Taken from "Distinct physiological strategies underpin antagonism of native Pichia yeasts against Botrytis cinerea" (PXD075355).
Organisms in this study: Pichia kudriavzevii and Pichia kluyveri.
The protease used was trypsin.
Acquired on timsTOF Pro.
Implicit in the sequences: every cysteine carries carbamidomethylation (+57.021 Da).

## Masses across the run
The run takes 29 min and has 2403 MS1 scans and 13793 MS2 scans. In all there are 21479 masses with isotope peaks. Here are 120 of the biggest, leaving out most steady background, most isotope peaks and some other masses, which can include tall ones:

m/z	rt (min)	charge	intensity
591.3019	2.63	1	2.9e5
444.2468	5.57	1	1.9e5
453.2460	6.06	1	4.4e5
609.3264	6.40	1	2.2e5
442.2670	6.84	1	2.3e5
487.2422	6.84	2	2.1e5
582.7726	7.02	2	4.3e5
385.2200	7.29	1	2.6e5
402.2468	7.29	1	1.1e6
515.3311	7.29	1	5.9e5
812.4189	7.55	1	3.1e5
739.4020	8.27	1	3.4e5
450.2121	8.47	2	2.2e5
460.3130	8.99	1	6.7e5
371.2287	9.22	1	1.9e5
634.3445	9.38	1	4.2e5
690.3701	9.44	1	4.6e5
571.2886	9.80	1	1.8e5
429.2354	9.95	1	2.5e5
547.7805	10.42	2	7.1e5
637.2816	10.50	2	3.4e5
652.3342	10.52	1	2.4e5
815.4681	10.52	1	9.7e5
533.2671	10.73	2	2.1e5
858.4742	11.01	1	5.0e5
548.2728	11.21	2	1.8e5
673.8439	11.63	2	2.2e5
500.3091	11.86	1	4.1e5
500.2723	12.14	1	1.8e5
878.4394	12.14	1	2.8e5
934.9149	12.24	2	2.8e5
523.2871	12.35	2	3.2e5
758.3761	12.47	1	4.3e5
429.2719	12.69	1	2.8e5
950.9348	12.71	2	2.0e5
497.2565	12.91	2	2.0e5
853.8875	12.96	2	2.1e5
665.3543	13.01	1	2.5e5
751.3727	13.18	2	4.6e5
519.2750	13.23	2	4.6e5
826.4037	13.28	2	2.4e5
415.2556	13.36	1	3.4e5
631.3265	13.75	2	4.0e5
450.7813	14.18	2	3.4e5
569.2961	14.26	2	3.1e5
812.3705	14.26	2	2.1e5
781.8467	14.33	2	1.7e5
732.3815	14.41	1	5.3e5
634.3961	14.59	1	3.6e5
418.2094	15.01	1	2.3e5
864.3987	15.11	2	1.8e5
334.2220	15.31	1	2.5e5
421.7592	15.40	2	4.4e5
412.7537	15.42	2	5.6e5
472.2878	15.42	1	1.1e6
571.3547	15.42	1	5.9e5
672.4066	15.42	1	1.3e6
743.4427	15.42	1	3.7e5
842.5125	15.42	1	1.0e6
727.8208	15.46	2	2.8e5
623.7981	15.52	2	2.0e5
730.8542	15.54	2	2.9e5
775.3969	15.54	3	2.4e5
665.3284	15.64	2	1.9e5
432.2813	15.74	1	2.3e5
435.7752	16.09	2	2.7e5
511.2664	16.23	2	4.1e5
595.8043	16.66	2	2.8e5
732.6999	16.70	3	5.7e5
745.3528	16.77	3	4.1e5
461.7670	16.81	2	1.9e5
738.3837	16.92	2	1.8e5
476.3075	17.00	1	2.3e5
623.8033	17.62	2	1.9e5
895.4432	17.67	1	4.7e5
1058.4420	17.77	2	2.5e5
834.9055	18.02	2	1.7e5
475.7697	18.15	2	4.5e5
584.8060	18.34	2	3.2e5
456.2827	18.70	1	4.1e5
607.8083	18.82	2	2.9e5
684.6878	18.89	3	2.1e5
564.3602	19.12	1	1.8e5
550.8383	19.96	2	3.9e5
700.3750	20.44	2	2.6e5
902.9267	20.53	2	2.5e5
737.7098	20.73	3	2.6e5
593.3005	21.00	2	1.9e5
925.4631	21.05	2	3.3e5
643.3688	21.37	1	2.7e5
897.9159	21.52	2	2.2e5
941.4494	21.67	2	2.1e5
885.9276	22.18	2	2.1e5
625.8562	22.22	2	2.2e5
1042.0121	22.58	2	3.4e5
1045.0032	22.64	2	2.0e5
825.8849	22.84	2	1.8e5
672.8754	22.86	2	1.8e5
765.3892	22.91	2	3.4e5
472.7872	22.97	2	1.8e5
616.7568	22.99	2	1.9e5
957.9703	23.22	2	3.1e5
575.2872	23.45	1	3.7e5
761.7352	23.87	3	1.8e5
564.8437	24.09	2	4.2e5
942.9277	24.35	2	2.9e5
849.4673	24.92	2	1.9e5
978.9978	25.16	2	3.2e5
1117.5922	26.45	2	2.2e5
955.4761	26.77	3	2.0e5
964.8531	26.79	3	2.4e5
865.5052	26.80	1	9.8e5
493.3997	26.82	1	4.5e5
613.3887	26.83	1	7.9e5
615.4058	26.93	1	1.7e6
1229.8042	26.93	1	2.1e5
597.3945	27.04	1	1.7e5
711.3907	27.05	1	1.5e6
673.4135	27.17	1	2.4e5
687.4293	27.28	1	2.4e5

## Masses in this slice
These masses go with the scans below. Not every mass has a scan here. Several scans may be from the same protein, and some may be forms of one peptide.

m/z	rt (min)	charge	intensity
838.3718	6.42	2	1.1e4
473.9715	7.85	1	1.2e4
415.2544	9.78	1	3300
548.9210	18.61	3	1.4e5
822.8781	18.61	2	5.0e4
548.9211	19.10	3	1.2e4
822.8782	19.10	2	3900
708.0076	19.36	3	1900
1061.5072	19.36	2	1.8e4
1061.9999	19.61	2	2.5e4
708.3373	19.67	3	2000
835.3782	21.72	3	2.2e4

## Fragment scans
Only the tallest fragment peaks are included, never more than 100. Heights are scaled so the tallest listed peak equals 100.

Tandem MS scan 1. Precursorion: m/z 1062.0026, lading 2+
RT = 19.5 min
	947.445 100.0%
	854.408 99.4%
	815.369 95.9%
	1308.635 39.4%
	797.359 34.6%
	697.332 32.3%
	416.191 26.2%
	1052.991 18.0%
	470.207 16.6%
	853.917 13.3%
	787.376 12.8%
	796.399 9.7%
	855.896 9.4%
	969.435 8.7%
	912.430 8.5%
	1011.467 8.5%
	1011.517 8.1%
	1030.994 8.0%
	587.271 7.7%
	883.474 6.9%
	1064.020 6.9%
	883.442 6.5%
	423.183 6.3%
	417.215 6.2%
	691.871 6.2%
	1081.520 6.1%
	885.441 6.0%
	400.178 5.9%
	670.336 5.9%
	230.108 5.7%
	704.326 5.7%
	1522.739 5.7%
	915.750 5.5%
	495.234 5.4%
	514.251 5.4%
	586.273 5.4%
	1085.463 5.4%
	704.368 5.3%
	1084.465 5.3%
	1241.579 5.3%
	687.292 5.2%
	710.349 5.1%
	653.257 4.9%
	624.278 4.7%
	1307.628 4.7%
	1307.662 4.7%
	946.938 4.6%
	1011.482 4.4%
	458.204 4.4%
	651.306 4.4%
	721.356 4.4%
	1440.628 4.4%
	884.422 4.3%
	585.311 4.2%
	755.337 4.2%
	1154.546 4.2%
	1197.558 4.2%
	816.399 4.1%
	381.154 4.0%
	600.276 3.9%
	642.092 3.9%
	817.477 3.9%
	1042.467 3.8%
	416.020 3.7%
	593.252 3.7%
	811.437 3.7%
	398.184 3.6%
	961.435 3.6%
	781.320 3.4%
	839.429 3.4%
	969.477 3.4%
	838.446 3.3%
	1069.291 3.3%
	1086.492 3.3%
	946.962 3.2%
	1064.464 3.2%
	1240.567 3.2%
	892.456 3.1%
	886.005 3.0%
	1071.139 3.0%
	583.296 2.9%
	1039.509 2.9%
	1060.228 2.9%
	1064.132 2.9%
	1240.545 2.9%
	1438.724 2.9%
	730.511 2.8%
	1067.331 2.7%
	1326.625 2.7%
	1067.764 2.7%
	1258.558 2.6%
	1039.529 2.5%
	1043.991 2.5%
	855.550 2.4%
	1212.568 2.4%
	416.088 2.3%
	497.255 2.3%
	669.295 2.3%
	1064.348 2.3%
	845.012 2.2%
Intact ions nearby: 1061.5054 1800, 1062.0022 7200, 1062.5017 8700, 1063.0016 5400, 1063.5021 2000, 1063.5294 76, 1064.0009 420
Ion assignments: y3 +YCK 470.207 | y4 +L 583.296 | y6 +GG 697.332 | y7 +V 796.399 | y8 +S 883.442 | y10 +GV 1039.529 | y11 +N[Deamidated] 1154.546 | y13 +PG 1308.635 | y17²⁺ 854.408 | y18²⁺ +W 947.445 | y19²⁺ +Q 1011.467 | b3 +TQW 416.191 | b5 +PS 600.276 | b7 +SQ 815.369 | b8 +P 912.430 | b9 +G 969.435 | b10 +N[Deamidated] 1084.465 | b12 +GV 1240.567 | b3-H2O 398.184 | b4-H2O 495.234 | b6-H2O 669.295 | b7-H2O 797.359 | a7 787.376 | a8 884.422 | a12 1212.568 | precursor-H2O²⁺ 1052.991 | internal WPSS 458.204 | b10 iso1 1085.463
Best match: TQWPSSQPGN[Deamidated]GVSVGGLYCK
Estimated probability: 99%
Not ruled out: nothing close
Protein: Cytochrome b-c1 complex subunit Rieske, mitochondrial (BOH78_3462, A0A1V2LJP4)

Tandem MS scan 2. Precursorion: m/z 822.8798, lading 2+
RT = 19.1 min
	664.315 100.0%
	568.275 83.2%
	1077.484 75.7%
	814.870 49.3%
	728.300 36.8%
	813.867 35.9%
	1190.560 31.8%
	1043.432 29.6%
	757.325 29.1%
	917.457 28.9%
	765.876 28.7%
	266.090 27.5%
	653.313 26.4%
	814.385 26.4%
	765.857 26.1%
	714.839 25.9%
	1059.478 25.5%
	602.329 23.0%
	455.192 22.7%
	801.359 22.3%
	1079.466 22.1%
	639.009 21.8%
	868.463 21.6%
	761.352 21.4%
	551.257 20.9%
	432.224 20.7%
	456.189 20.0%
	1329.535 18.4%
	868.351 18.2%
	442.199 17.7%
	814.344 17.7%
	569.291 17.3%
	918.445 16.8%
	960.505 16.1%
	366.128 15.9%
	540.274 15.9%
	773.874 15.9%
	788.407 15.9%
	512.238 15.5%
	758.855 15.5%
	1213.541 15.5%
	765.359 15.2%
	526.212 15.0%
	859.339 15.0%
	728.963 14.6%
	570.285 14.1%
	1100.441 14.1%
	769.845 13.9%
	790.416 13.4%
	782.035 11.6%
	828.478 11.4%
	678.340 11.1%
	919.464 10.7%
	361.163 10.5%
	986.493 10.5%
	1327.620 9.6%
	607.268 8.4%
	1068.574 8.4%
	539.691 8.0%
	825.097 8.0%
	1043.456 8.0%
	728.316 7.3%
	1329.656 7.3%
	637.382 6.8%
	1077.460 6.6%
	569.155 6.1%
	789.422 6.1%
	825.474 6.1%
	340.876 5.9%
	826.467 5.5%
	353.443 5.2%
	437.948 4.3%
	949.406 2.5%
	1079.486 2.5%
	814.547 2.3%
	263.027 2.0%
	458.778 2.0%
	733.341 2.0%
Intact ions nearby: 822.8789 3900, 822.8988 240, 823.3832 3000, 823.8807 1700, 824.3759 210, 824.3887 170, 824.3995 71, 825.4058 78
Ion assignments: y4 432.224 | y6 +GI 602.329 | y7 +W 788.407 | y8 +E 917.457 | y9 +C 1077.484 | y10 +L 1190.560 | y11 +H 1327.620 | y11²⁺ 664.315 | y12²⁺ +T 714.839 | y13²⁺ +T 765.359 | b4 455.192 | b5 +L 568.275 | b6 +C 728.300 | b8 +EW 1043.432 | b9 +G 1100.441 | b10 +I 1213.541 | b10²⁺ 607.268 | y9-H2O 1059.478 | precursor-H2O²⁺ 813.867 | y13²⁺ iso1 765.857
Best match: DTTHLCEWGIDAAR
Estimated probability: 99%
Not ruled out: nothing close
Protein: Cytochrome b-c1 complex subunit Rieske, mitochondrial (BOH78_3462, A0A1V2LJP4)

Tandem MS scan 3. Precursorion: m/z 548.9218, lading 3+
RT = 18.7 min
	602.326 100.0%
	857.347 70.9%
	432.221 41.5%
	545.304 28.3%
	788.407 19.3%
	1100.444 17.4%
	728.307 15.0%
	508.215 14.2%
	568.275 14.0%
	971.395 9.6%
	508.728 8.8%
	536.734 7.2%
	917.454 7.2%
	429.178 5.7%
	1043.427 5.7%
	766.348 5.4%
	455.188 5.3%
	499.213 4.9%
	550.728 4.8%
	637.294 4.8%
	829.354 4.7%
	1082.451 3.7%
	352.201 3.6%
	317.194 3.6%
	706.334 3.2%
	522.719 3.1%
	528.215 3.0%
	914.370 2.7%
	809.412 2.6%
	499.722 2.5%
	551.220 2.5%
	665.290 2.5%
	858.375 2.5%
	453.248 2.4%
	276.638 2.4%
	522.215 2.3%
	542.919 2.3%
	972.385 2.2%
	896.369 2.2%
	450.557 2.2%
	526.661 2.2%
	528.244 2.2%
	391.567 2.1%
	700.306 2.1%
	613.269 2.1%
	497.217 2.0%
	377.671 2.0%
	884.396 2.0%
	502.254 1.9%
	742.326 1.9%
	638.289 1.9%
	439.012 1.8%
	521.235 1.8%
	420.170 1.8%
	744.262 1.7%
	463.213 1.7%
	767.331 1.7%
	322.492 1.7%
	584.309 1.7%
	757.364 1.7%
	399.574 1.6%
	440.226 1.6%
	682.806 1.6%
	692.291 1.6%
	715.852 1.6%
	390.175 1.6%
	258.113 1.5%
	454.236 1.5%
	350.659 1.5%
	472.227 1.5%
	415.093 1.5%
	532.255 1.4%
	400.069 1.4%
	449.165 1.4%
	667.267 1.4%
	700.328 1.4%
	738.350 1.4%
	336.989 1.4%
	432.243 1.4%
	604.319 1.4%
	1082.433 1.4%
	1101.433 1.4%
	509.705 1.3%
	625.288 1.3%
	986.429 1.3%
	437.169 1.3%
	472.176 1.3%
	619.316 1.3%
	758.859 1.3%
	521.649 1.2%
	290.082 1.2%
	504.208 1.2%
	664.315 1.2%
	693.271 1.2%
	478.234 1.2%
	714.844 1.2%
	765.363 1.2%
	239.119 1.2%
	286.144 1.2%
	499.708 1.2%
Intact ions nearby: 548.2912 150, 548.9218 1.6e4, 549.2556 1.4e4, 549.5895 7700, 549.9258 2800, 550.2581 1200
The same neutral mass as scan 2, in a different charge state and at about the same time. The peaks in common include scan 2's b9, y4, y6, y7, y8, y11²⁺, y12²⁺ and y13²⁺.
Ion assignments: y3 +AAR 317.194 | y4 +D 432.221 | y5 +I 545.304 | y6 +G 602.326 | y7 +W 788.407 | y8 +E 917.454 | y11²⁺ +HLC 664.315 | y12²⁺ +T 714.844 | y13²⁺ +T 765.363 | b4 455.188 | b5 +L 568.275 | b6 +C 728.307 | b7 +E 857.347 | b7²⁺ 429.178 | b8 +W 1043.427 | b8²⁺ 522.215 | b9 +G 1100.444 | b9²⁺ 550.728 | b12²⁺ +IDA 700.306 | b7-H2O²⁺ 420.170 | b9-H2O 1082.433 | a7 829.354 | precursor-H2O³⁺ 542.919 | internal CE 290.082 | internal THL 352.201 | internal TTHL 453.248
Best match: DTTHLCEWGIDAAR
Estimated probability: 99%
Not ruled out: nothing close
Protein: Cytochrome b-c1 complex subunit Rieske, mitochondrial (BOH78_3462, A0A1V2LJP4)

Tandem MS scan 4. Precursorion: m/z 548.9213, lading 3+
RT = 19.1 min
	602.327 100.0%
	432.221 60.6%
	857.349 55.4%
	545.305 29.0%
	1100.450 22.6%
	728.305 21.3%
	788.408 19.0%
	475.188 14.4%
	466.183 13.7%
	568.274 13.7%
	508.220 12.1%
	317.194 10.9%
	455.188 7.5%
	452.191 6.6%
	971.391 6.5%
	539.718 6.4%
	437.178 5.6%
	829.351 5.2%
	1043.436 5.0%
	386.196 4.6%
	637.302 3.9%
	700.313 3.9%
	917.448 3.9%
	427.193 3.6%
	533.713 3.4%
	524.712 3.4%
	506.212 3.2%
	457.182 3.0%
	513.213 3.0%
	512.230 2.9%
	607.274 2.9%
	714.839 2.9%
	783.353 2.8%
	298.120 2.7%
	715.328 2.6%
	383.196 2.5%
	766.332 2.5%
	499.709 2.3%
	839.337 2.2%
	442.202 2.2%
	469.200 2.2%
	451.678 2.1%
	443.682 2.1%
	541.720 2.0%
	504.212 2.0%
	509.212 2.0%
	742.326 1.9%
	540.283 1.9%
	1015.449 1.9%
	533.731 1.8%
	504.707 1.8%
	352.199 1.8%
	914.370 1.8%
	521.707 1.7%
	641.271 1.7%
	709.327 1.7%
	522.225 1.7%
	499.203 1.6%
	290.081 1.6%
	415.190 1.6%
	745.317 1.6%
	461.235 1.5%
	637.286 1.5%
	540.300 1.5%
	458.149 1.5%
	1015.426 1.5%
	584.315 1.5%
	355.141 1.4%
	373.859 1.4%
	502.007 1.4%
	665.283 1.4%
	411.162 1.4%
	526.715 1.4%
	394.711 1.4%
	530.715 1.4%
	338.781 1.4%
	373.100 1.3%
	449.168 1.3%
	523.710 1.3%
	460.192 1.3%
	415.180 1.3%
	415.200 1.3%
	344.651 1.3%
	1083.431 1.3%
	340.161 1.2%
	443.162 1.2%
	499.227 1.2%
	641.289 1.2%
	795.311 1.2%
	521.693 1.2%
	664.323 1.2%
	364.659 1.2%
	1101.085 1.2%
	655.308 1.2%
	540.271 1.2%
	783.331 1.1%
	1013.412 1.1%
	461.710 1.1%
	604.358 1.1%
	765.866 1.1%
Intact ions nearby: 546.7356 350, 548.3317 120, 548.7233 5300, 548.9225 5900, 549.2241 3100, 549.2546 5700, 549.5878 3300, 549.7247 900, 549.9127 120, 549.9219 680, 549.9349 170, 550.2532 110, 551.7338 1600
Same precursor as scan 3 and at about the same time. Recurring here: that scan's y3, y4, y5, y6, y7, y8, y11²⁺ and y12²⁺.
Ion assignments: y3 +AAR 317.194 | y4 +D 432.221 | y5 +I 545.305 | y6 +G 602.327 | y7 +W 788.408 | y7²⁺ 394.711 | y8 +E 917.448 | y11²⁺ +HLC 664.323 | y12²⁺ +T 714.839 | b4 455.188 | b5 +L 568.274 | b6 +C 728.305 | b6²⁺ 364.659 | b7 +E 857.349 | b8 +W 1043.436 | b8²⁺ 522.225 | b9 +G 1100.450 | b10²⁺ +I 607.274 | b12²⁺ +DA 700.313 | y4-NH3 415.190 | y6-H2O 584.315 | y7-NH3²⁺ 386.196 | y11-H2O²⁺ 655.308 | b4-H2O 437.178 | b7-H2O 839.337 | b8-H2O²⁺ 513.213 | b9-H2O²⁺ 541.720 | a4 427.193 | a5 540.283 | a7 829.351 | internal CE 290.081 | internal TTH 340.161 | internal THL 352.199 | internal THLC 512.230
Best match: DTTHLCEWGIDAAR
Estimated probability: 99%
Not ruled out: nothing close
Protein: Cytochrome b-c1 complex subunit Rieske, mitochondrial (BOH78_3462, A0A1V2LJP4)

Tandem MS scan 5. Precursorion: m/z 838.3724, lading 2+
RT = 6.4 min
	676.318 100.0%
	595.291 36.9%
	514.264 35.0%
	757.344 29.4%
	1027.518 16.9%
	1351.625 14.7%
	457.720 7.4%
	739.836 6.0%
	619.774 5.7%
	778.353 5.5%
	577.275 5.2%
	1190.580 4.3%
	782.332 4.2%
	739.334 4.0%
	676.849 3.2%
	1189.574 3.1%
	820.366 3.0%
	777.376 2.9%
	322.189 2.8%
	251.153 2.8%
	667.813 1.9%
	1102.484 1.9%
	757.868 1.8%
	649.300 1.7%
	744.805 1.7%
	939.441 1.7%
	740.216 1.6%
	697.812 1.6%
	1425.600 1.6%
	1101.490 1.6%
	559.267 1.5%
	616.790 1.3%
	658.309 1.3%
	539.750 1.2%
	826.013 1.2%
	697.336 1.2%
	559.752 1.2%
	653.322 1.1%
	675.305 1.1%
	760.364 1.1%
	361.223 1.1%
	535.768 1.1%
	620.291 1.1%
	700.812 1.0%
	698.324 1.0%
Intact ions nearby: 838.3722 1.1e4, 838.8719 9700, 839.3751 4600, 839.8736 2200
Ion assignments: no assignments
Best match: no peptide assigned

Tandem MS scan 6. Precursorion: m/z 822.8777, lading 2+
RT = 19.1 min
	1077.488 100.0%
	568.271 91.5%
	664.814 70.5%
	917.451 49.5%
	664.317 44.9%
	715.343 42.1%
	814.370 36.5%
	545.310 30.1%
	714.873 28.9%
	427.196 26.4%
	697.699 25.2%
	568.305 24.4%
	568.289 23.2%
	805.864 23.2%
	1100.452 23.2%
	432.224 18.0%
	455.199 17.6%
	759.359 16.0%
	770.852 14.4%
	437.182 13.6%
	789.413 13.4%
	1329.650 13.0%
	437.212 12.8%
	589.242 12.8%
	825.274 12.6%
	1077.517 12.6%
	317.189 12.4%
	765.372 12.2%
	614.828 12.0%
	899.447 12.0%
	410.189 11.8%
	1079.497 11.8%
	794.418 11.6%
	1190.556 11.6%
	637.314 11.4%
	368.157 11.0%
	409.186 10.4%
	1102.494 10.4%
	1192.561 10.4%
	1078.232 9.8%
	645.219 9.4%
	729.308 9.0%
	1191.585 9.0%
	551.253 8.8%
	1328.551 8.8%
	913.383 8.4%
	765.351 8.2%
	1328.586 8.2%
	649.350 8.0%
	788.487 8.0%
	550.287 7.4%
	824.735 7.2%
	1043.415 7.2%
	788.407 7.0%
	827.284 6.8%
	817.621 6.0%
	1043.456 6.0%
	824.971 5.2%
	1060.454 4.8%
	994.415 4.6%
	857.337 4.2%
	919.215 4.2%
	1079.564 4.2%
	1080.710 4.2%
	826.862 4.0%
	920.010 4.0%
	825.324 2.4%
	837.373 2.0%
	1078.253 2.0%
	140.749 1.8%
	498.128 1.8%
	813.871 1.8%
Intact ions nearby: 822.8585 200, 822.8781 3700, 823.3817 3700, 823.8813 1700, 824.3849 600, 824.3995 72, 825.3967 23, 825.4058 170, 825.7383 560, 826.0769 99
The same neutral mass as scan 4, at another charge and at about the same time. Shared peaks include that scan's b8, b9, y3, y4, y5, y7, y8 and y11²⁺.
Ion assignments: y3 +AAR 317.189 | y4 +D 432.224 | y5 +I 545.310 | y7 +WG 788.407 | y8 +E 917.451 | y9 +C 1077.488 | y10 +L 1190.556 | y11²⁺ +H 664.317 | y13²⁺ +TT 765.372 | b5 568.271 | b7 +CE 857.337 | b8 +W 1043.415 | b9 +G 1100.452 | b11 +ID 1328.551 | y8-H2O 899.447 | y9-NH3 1060.454 | b4-H2O 437.182 | precursor-H2O²⁺ 813.871 | precursor-NH3²⁺ 814.370 | internal LCEW 589.242 | y11²⁺ iso1 664.814
Best match: DTTHLCEWGIDAAR
Estimated probability: 99%
Not ruled out: nothing close
Protein: Cytochrome b-c1 complex subunit Rieske, mitochondrial (BOH78_3462, A0A1V2LJP4)

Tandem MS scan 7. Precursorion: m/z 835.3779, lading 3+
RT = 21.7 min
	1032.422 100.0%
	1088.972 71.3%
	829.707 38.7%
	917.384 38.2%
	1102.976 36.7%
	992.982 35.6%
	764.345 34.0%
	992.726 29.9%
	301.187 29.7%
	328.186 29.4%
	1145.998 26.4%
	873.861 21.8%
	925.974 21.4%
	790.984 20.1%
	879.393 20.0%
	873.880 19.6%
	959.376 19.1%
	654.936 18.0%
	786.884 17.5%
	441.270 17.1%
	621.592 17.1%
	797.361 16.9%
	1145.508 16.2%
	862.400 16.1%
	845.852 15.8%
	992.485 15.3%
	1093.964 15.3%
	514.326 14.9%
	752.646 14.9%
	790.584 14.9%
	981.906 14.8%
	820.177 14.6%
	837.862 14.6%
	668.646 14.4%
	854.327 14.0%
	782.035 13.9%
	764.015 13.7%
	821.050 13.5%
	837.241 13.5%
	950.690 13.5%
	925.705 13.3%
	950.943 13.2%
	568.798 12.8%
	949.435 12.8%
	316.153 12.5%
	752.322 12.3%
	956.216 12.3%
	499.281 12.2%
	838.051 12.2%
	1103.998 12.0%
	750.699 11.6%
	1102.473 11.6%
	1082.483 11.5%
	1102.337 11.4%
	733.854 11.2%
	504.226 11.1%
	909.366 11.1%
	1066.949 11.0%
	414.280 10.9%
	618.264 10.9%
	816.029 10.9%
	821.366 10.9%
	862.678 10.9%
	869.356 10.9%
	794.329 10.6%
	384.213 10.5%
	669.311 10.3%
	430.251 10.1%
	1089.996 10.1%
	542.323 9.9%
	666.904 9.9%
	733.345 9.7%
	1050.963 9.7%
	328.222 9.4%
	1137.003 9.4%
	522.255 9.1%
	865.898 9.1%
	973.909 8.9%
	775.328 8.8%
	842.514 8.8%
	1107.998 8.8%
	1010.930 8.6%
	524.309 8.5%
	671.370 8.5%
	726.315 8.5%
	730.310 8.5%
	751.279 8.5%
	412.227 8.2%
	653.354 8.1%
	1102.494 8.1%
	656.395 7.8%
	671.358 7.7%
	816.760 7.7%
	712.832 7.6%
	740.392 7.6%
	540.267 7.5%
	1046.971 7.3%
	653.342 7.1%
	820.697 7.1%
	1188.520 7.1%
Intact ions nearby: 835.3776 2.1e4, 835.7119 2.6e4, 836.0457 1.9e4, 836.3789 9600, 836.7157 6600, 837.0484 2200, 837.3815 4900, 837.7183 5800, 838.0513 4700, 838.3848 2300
Ion assignments: no assignments
Best match: unassigned

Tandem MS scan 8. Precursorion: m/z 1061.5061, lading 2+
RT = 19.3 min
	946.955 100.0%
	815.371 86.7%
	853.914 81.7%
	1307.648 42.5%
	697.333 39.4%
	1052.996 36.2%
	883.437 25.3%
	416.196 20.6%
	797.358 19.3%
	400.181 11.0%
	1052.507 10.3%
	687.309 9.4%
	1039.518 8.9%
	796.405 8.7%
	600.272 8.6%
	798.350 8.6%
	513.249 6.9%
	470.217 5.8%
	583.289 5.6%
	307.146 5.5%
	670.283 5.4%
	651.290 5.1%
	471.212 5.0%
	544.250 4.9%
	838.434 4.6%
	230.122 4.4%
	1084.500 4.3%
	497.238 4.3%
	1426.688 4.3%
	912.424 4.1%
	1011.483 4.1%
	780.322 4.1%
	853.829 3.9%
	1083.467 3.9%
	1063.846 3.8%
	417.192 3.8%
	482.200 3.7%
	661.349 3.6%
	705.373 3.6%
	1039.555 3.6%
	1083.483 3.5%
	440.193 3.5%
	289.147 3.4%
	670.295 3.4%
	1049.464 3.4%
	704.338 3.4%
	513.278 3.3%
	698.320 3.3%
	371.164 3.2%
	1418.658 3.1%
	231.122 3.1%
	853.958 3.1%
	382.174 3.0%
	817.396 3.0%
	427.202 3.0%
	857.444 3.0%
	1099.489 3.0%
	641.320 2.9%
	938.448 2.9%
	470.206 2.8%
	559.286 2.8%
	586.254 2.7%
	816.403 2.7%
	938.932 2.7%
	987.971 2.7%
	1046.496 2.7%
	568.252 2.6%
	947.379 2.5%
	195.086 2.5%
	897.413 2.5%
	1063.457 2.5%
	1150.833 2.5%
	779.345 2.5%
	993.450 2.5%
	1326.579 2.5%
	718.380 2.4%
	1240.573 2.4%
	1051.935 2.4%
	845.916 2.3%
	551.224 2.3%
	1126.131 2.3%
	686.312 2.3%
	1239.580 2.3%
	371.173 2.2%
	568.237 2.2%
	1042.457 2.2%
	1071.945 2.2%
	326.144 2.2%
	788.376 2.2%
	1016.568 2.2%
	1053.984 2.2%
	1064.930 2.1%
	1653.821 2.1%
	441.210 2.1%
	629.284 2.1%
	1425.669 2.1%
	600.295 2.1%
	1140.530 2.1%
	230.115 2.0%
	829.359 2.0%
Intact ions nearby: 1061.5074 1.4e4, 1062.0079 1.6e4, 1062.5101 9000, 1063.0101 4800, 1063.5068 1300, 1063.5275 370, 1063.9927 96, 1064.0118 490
Relative to scan 1, this peptide measures about 0.99 Da lighter. Recurring here: scan 1's b7, b8, y3, y4, y6, y7, y8 and y10. Shifted by that mass, divided by the ion's charge: that scan's b10 to 1083.483, b12 to 1239.580, y13 to 1307.648, y17²⁺ to 853.914, y18²⁺ to 946.955.
Ion assignments: y2 +CK 307.146 | y3 +Y 470.206 | y4 +L 583.289 | y6 +GG 697.333 | y7 +V 796.405 | y8 +S 883.437 | y10 +GV 1039.518 | y13 +PGN 1307.648 | y17²⁺ 853.914 | y18²⁺ +W 946.955 | b2 +TQ 230.115 | b3 +W 416.196 | b4 +P 513.249 | b5 +S 600.272 | b6 +S 687.309 | b7 +Q 815.371 | b8 +P 912.424 | b10 +GN 1083.483 | b11 +G 1140.530 | b12 +V 1239.580 | b14 +SV 1425.669 | y14-NH3 1418.658 | y18-NH3²⁺ 938.448 | b6-NH3 670.283 | b7-H2O 797.358 | b7-NH3 798.350 | precursor-H2O²⁺ 1052.507 | precursor-NH3²⁺ 1052.996 | internal PGNG 326.144 | internal WPS 371.173 | internal PSSQ 400.181 | internal PSSQP 497.238 | b12 iso1 1240.573
Best match: TQWPSSQPGNGVSVGGLYCK
Estimated probability: 99%
Not ruled out: nothing close
Protein: Cytochrome b-c1 complex subunit Rieske, mitochondrial (BOH78_3462, A0A1V2LJP4)

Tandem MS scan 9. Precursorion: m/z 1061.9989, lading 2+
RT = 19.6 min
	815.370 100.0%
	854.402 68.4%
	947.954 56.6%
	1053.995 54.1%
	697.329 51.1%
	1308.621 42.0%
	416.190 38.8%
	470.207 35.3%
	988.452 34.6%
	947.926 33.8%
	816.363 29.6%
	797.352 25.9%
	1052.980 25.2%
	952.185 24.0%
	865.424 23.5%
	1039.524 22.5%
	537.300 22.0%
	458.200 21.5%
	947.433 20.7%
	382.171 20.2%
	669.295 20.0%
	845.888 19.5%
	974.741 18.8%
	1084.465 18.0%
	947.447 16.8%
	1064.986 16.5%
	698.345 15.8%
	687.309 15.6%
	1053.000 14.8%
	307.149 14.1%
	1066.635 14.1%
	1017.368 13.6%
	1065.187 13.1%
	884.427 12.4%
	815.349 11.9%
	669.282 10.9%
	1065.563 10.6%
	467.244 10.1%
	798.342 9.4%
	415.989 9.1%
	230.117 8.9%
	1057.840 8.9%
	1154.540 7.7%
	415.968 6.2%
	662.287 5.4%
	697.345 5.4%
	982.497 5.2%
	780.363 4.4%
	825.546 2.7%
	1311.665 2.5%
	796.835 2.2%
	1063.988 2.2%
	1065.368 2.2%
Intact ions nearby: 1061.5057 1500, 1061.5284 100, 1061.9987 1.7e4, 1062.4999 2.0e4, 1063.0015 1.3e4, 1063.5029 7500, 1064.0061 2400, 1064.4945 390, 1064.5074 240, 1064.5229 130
Same precursor as scan 1 and at about the same time. Shared peaks include scan 1's b10, y3, y6, y10, y11, y13, y17²⁺ and y18²⁺.
Ion assignments: y2 +CK 307.149 | y3 +Y 470.207 | y6 +GGL 697.329 | y9 +VSV 982.497 | y10 +G 1039.524 | y11 +N[Deamidated] 1154.540 | y13 +PG 1308.621 | y17²⁺ 854.402 | y18²⁺ +W 947.447 | b2 +TQ 230.117 | b3 +W 416.190 | b6 +PSS 687.309 | b7 +Q 815.370 | b10 +PGN[Deamidated] 1084.465 | y8-H2O 865.424 | y17-NH3²⁺ 845.888 | b6-H2O 669.295 | b7-H2O 797.352 | b7-NH3 798.342 | precursor-H2O²⁺ 1053.000 | internal WPSS 458.200
Best match: TQWPSSQPGN[Deamidated]GVSVGGLYCK
Estimated probability: 99%
Not ruled out: nothing close
Protein: Cytochrome b-c1 complex subunit Rieske, mitochondrial (BOH78_3462, A0A1V2LJP4)

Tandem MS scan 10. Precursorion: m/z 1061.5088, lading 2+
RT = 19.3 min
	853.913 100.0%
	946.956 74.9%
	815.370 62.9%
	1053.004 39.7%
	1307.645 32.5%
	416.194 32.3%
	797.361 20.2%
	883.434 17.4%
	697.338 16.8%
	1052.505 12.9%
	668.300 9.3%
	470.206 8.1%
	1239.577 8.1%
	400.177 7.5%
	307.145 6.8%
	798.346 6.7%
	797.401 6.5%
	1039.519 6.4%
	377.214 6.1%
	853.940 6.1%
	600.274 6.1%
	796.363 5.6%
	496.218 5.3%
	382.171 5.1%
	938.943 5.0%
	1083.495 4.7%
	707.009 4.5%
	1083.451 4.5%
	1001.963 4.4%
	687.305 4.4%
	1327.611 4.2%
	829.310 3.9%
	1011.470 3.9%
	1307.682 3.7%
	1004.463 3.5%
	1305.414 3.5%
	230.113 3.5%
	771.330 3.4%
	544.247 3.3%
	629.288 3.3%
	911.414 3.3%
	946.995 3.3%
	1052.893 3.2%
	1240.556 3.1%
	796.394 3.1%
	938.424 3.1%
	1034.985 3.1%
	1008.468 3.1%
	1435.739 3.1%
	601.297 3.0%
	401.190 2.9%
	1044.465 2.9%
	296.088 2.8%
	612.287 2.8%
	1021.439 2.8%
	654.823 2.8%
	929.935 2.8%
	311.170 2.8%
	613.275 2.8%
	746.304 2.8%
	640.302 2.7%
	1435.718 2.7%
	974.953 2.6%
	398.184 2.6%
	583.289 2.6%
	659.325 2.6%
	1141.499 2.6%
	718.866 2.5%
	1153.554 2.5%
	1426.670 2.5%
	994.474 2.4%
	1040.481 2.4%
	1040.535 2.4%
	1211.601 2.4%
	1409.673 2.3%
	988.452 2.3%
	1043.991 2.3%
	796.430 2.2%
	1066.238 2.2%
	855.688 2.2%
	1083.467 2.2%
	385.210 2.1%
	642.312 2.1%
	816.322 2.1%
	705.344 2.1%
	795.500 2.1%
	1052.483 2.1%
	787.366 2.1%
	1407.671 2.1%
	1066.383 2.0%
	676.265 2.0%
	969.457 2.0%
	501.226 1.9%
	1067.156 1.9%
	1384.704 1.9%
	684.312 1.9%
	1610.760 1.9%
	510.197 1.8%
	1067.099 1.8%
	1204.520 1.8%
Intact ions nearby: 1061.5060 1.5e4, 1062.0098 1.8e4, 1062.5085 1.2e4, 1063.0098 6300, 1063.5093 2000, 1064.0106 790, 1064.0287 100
Same precursor as scan 8 and at about the same time. The peaks in common include scan 8's y4, y6, y7, y8, y10, y13, y17²⁺ and y18²⁺.
Ion assignments: y2 +CK 307.145 | y3 +Y 470.206 | y4 +L 583.289 | y5 +G 640.302 | y6 +G 697.338 | y7 +V 796.394 | y8 +S 883.434 | y10 +GV 1039.519 | y11 +N 1153.554 | y13 +PG 1307.645 | y14 +Q 1435.718 | y17²⁺ +PSS 853.913 | y18²⁺ +W 946.956 | b2 +TQ 230.113 | b3 +W 416.194 | b5 +PS 600.274 | b6 +S 687.305 | b7 +Q 815.370 | b9 +PG 969.457 | b10 +N 1083.495 | b12 +GV 1239.577 | y18-NH3²⁺ 938.424 | y19-H2O²⁺ 1001.963 | b3-H2O 398.184 | b4-NH3 496.218 | b7-H2O 797.361 | b7-NH3 798.346 | b14-H2O 1407.671 | precursor-H2O²⁺ 1052.505 | precursor-NH3²⁺ 1053.004
Best match: TQWPSSQPGNGVSVGGLYCK
Estimated probability: 99%
Not ruled out: nothing close
Protein: Cytochrome b-c1 complex subunit Rieske, mitochondrial (BOH78_3462, A0A1V2LJP4)

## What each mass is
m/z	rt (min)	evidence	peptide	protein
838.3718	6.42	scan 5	unassigned	-
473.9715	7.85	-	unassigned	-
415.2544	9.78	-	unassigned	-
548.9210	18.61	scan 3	DTTHLCEWGIDAAR	Cytochrome b-c1 complex subunit Rieske, mitochondrial (A0A1V2LJP4)
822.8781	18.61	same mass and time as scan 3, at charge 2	DTTHLCEWGIDAAR	Cytochrome b-c1 complex subunit Rieske, mitochondrial (A0A1V2LJP4)
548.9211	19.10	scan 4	DTTHLCEWGIDAAR	Cytochrome b-c1 complex subunit Rieske, mitochondrial (A0A1V2LJP4)
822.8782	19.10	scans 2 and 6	DTTHLCEWGIDAAR	Cytochrome b-c1 complex subunit Rieske, mitochondrial (A0A1V2LJP4)
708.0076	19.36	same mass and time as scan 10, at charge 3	TQWPSSQPGNGVSVGGLYCK	Cytochrome b-c1 complex subunit Rieske, mitochondrial (A0A1V2LJP4)
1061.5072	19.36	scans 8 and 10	TQWPSSQPGNGVSVGGLYCK	Cytochrome b-c1 complex subunit Rieske, mitochondrial (A0A1V2LJP4)
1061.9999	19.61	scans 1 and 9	TQWPSSQPGN[Deamidated]GVSVGGLYCK	Cytochrome b-c1 complex subunit Rieske, mitochondrial (A0A1V2LJP4)
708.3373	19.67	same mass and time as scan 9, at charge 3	TQWPSSQPGN[Deamidated]GVSVGGLYCK	Cytochrome b-c1 complex subunit Rieske, mitochondrial (A0A1V2LJP4)
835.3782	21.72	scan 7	unassigned	-

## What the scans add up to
- Scans 1, 2, 3, 4, 6, 8, 9 and 10: 2 peptides of Cytochrome b-c1 complex subunit Rieske, mitochondrial (BOH78_3462, A0A1V2LJP4). These scans cover residues 201-220 and 230-243 of its 790 residues.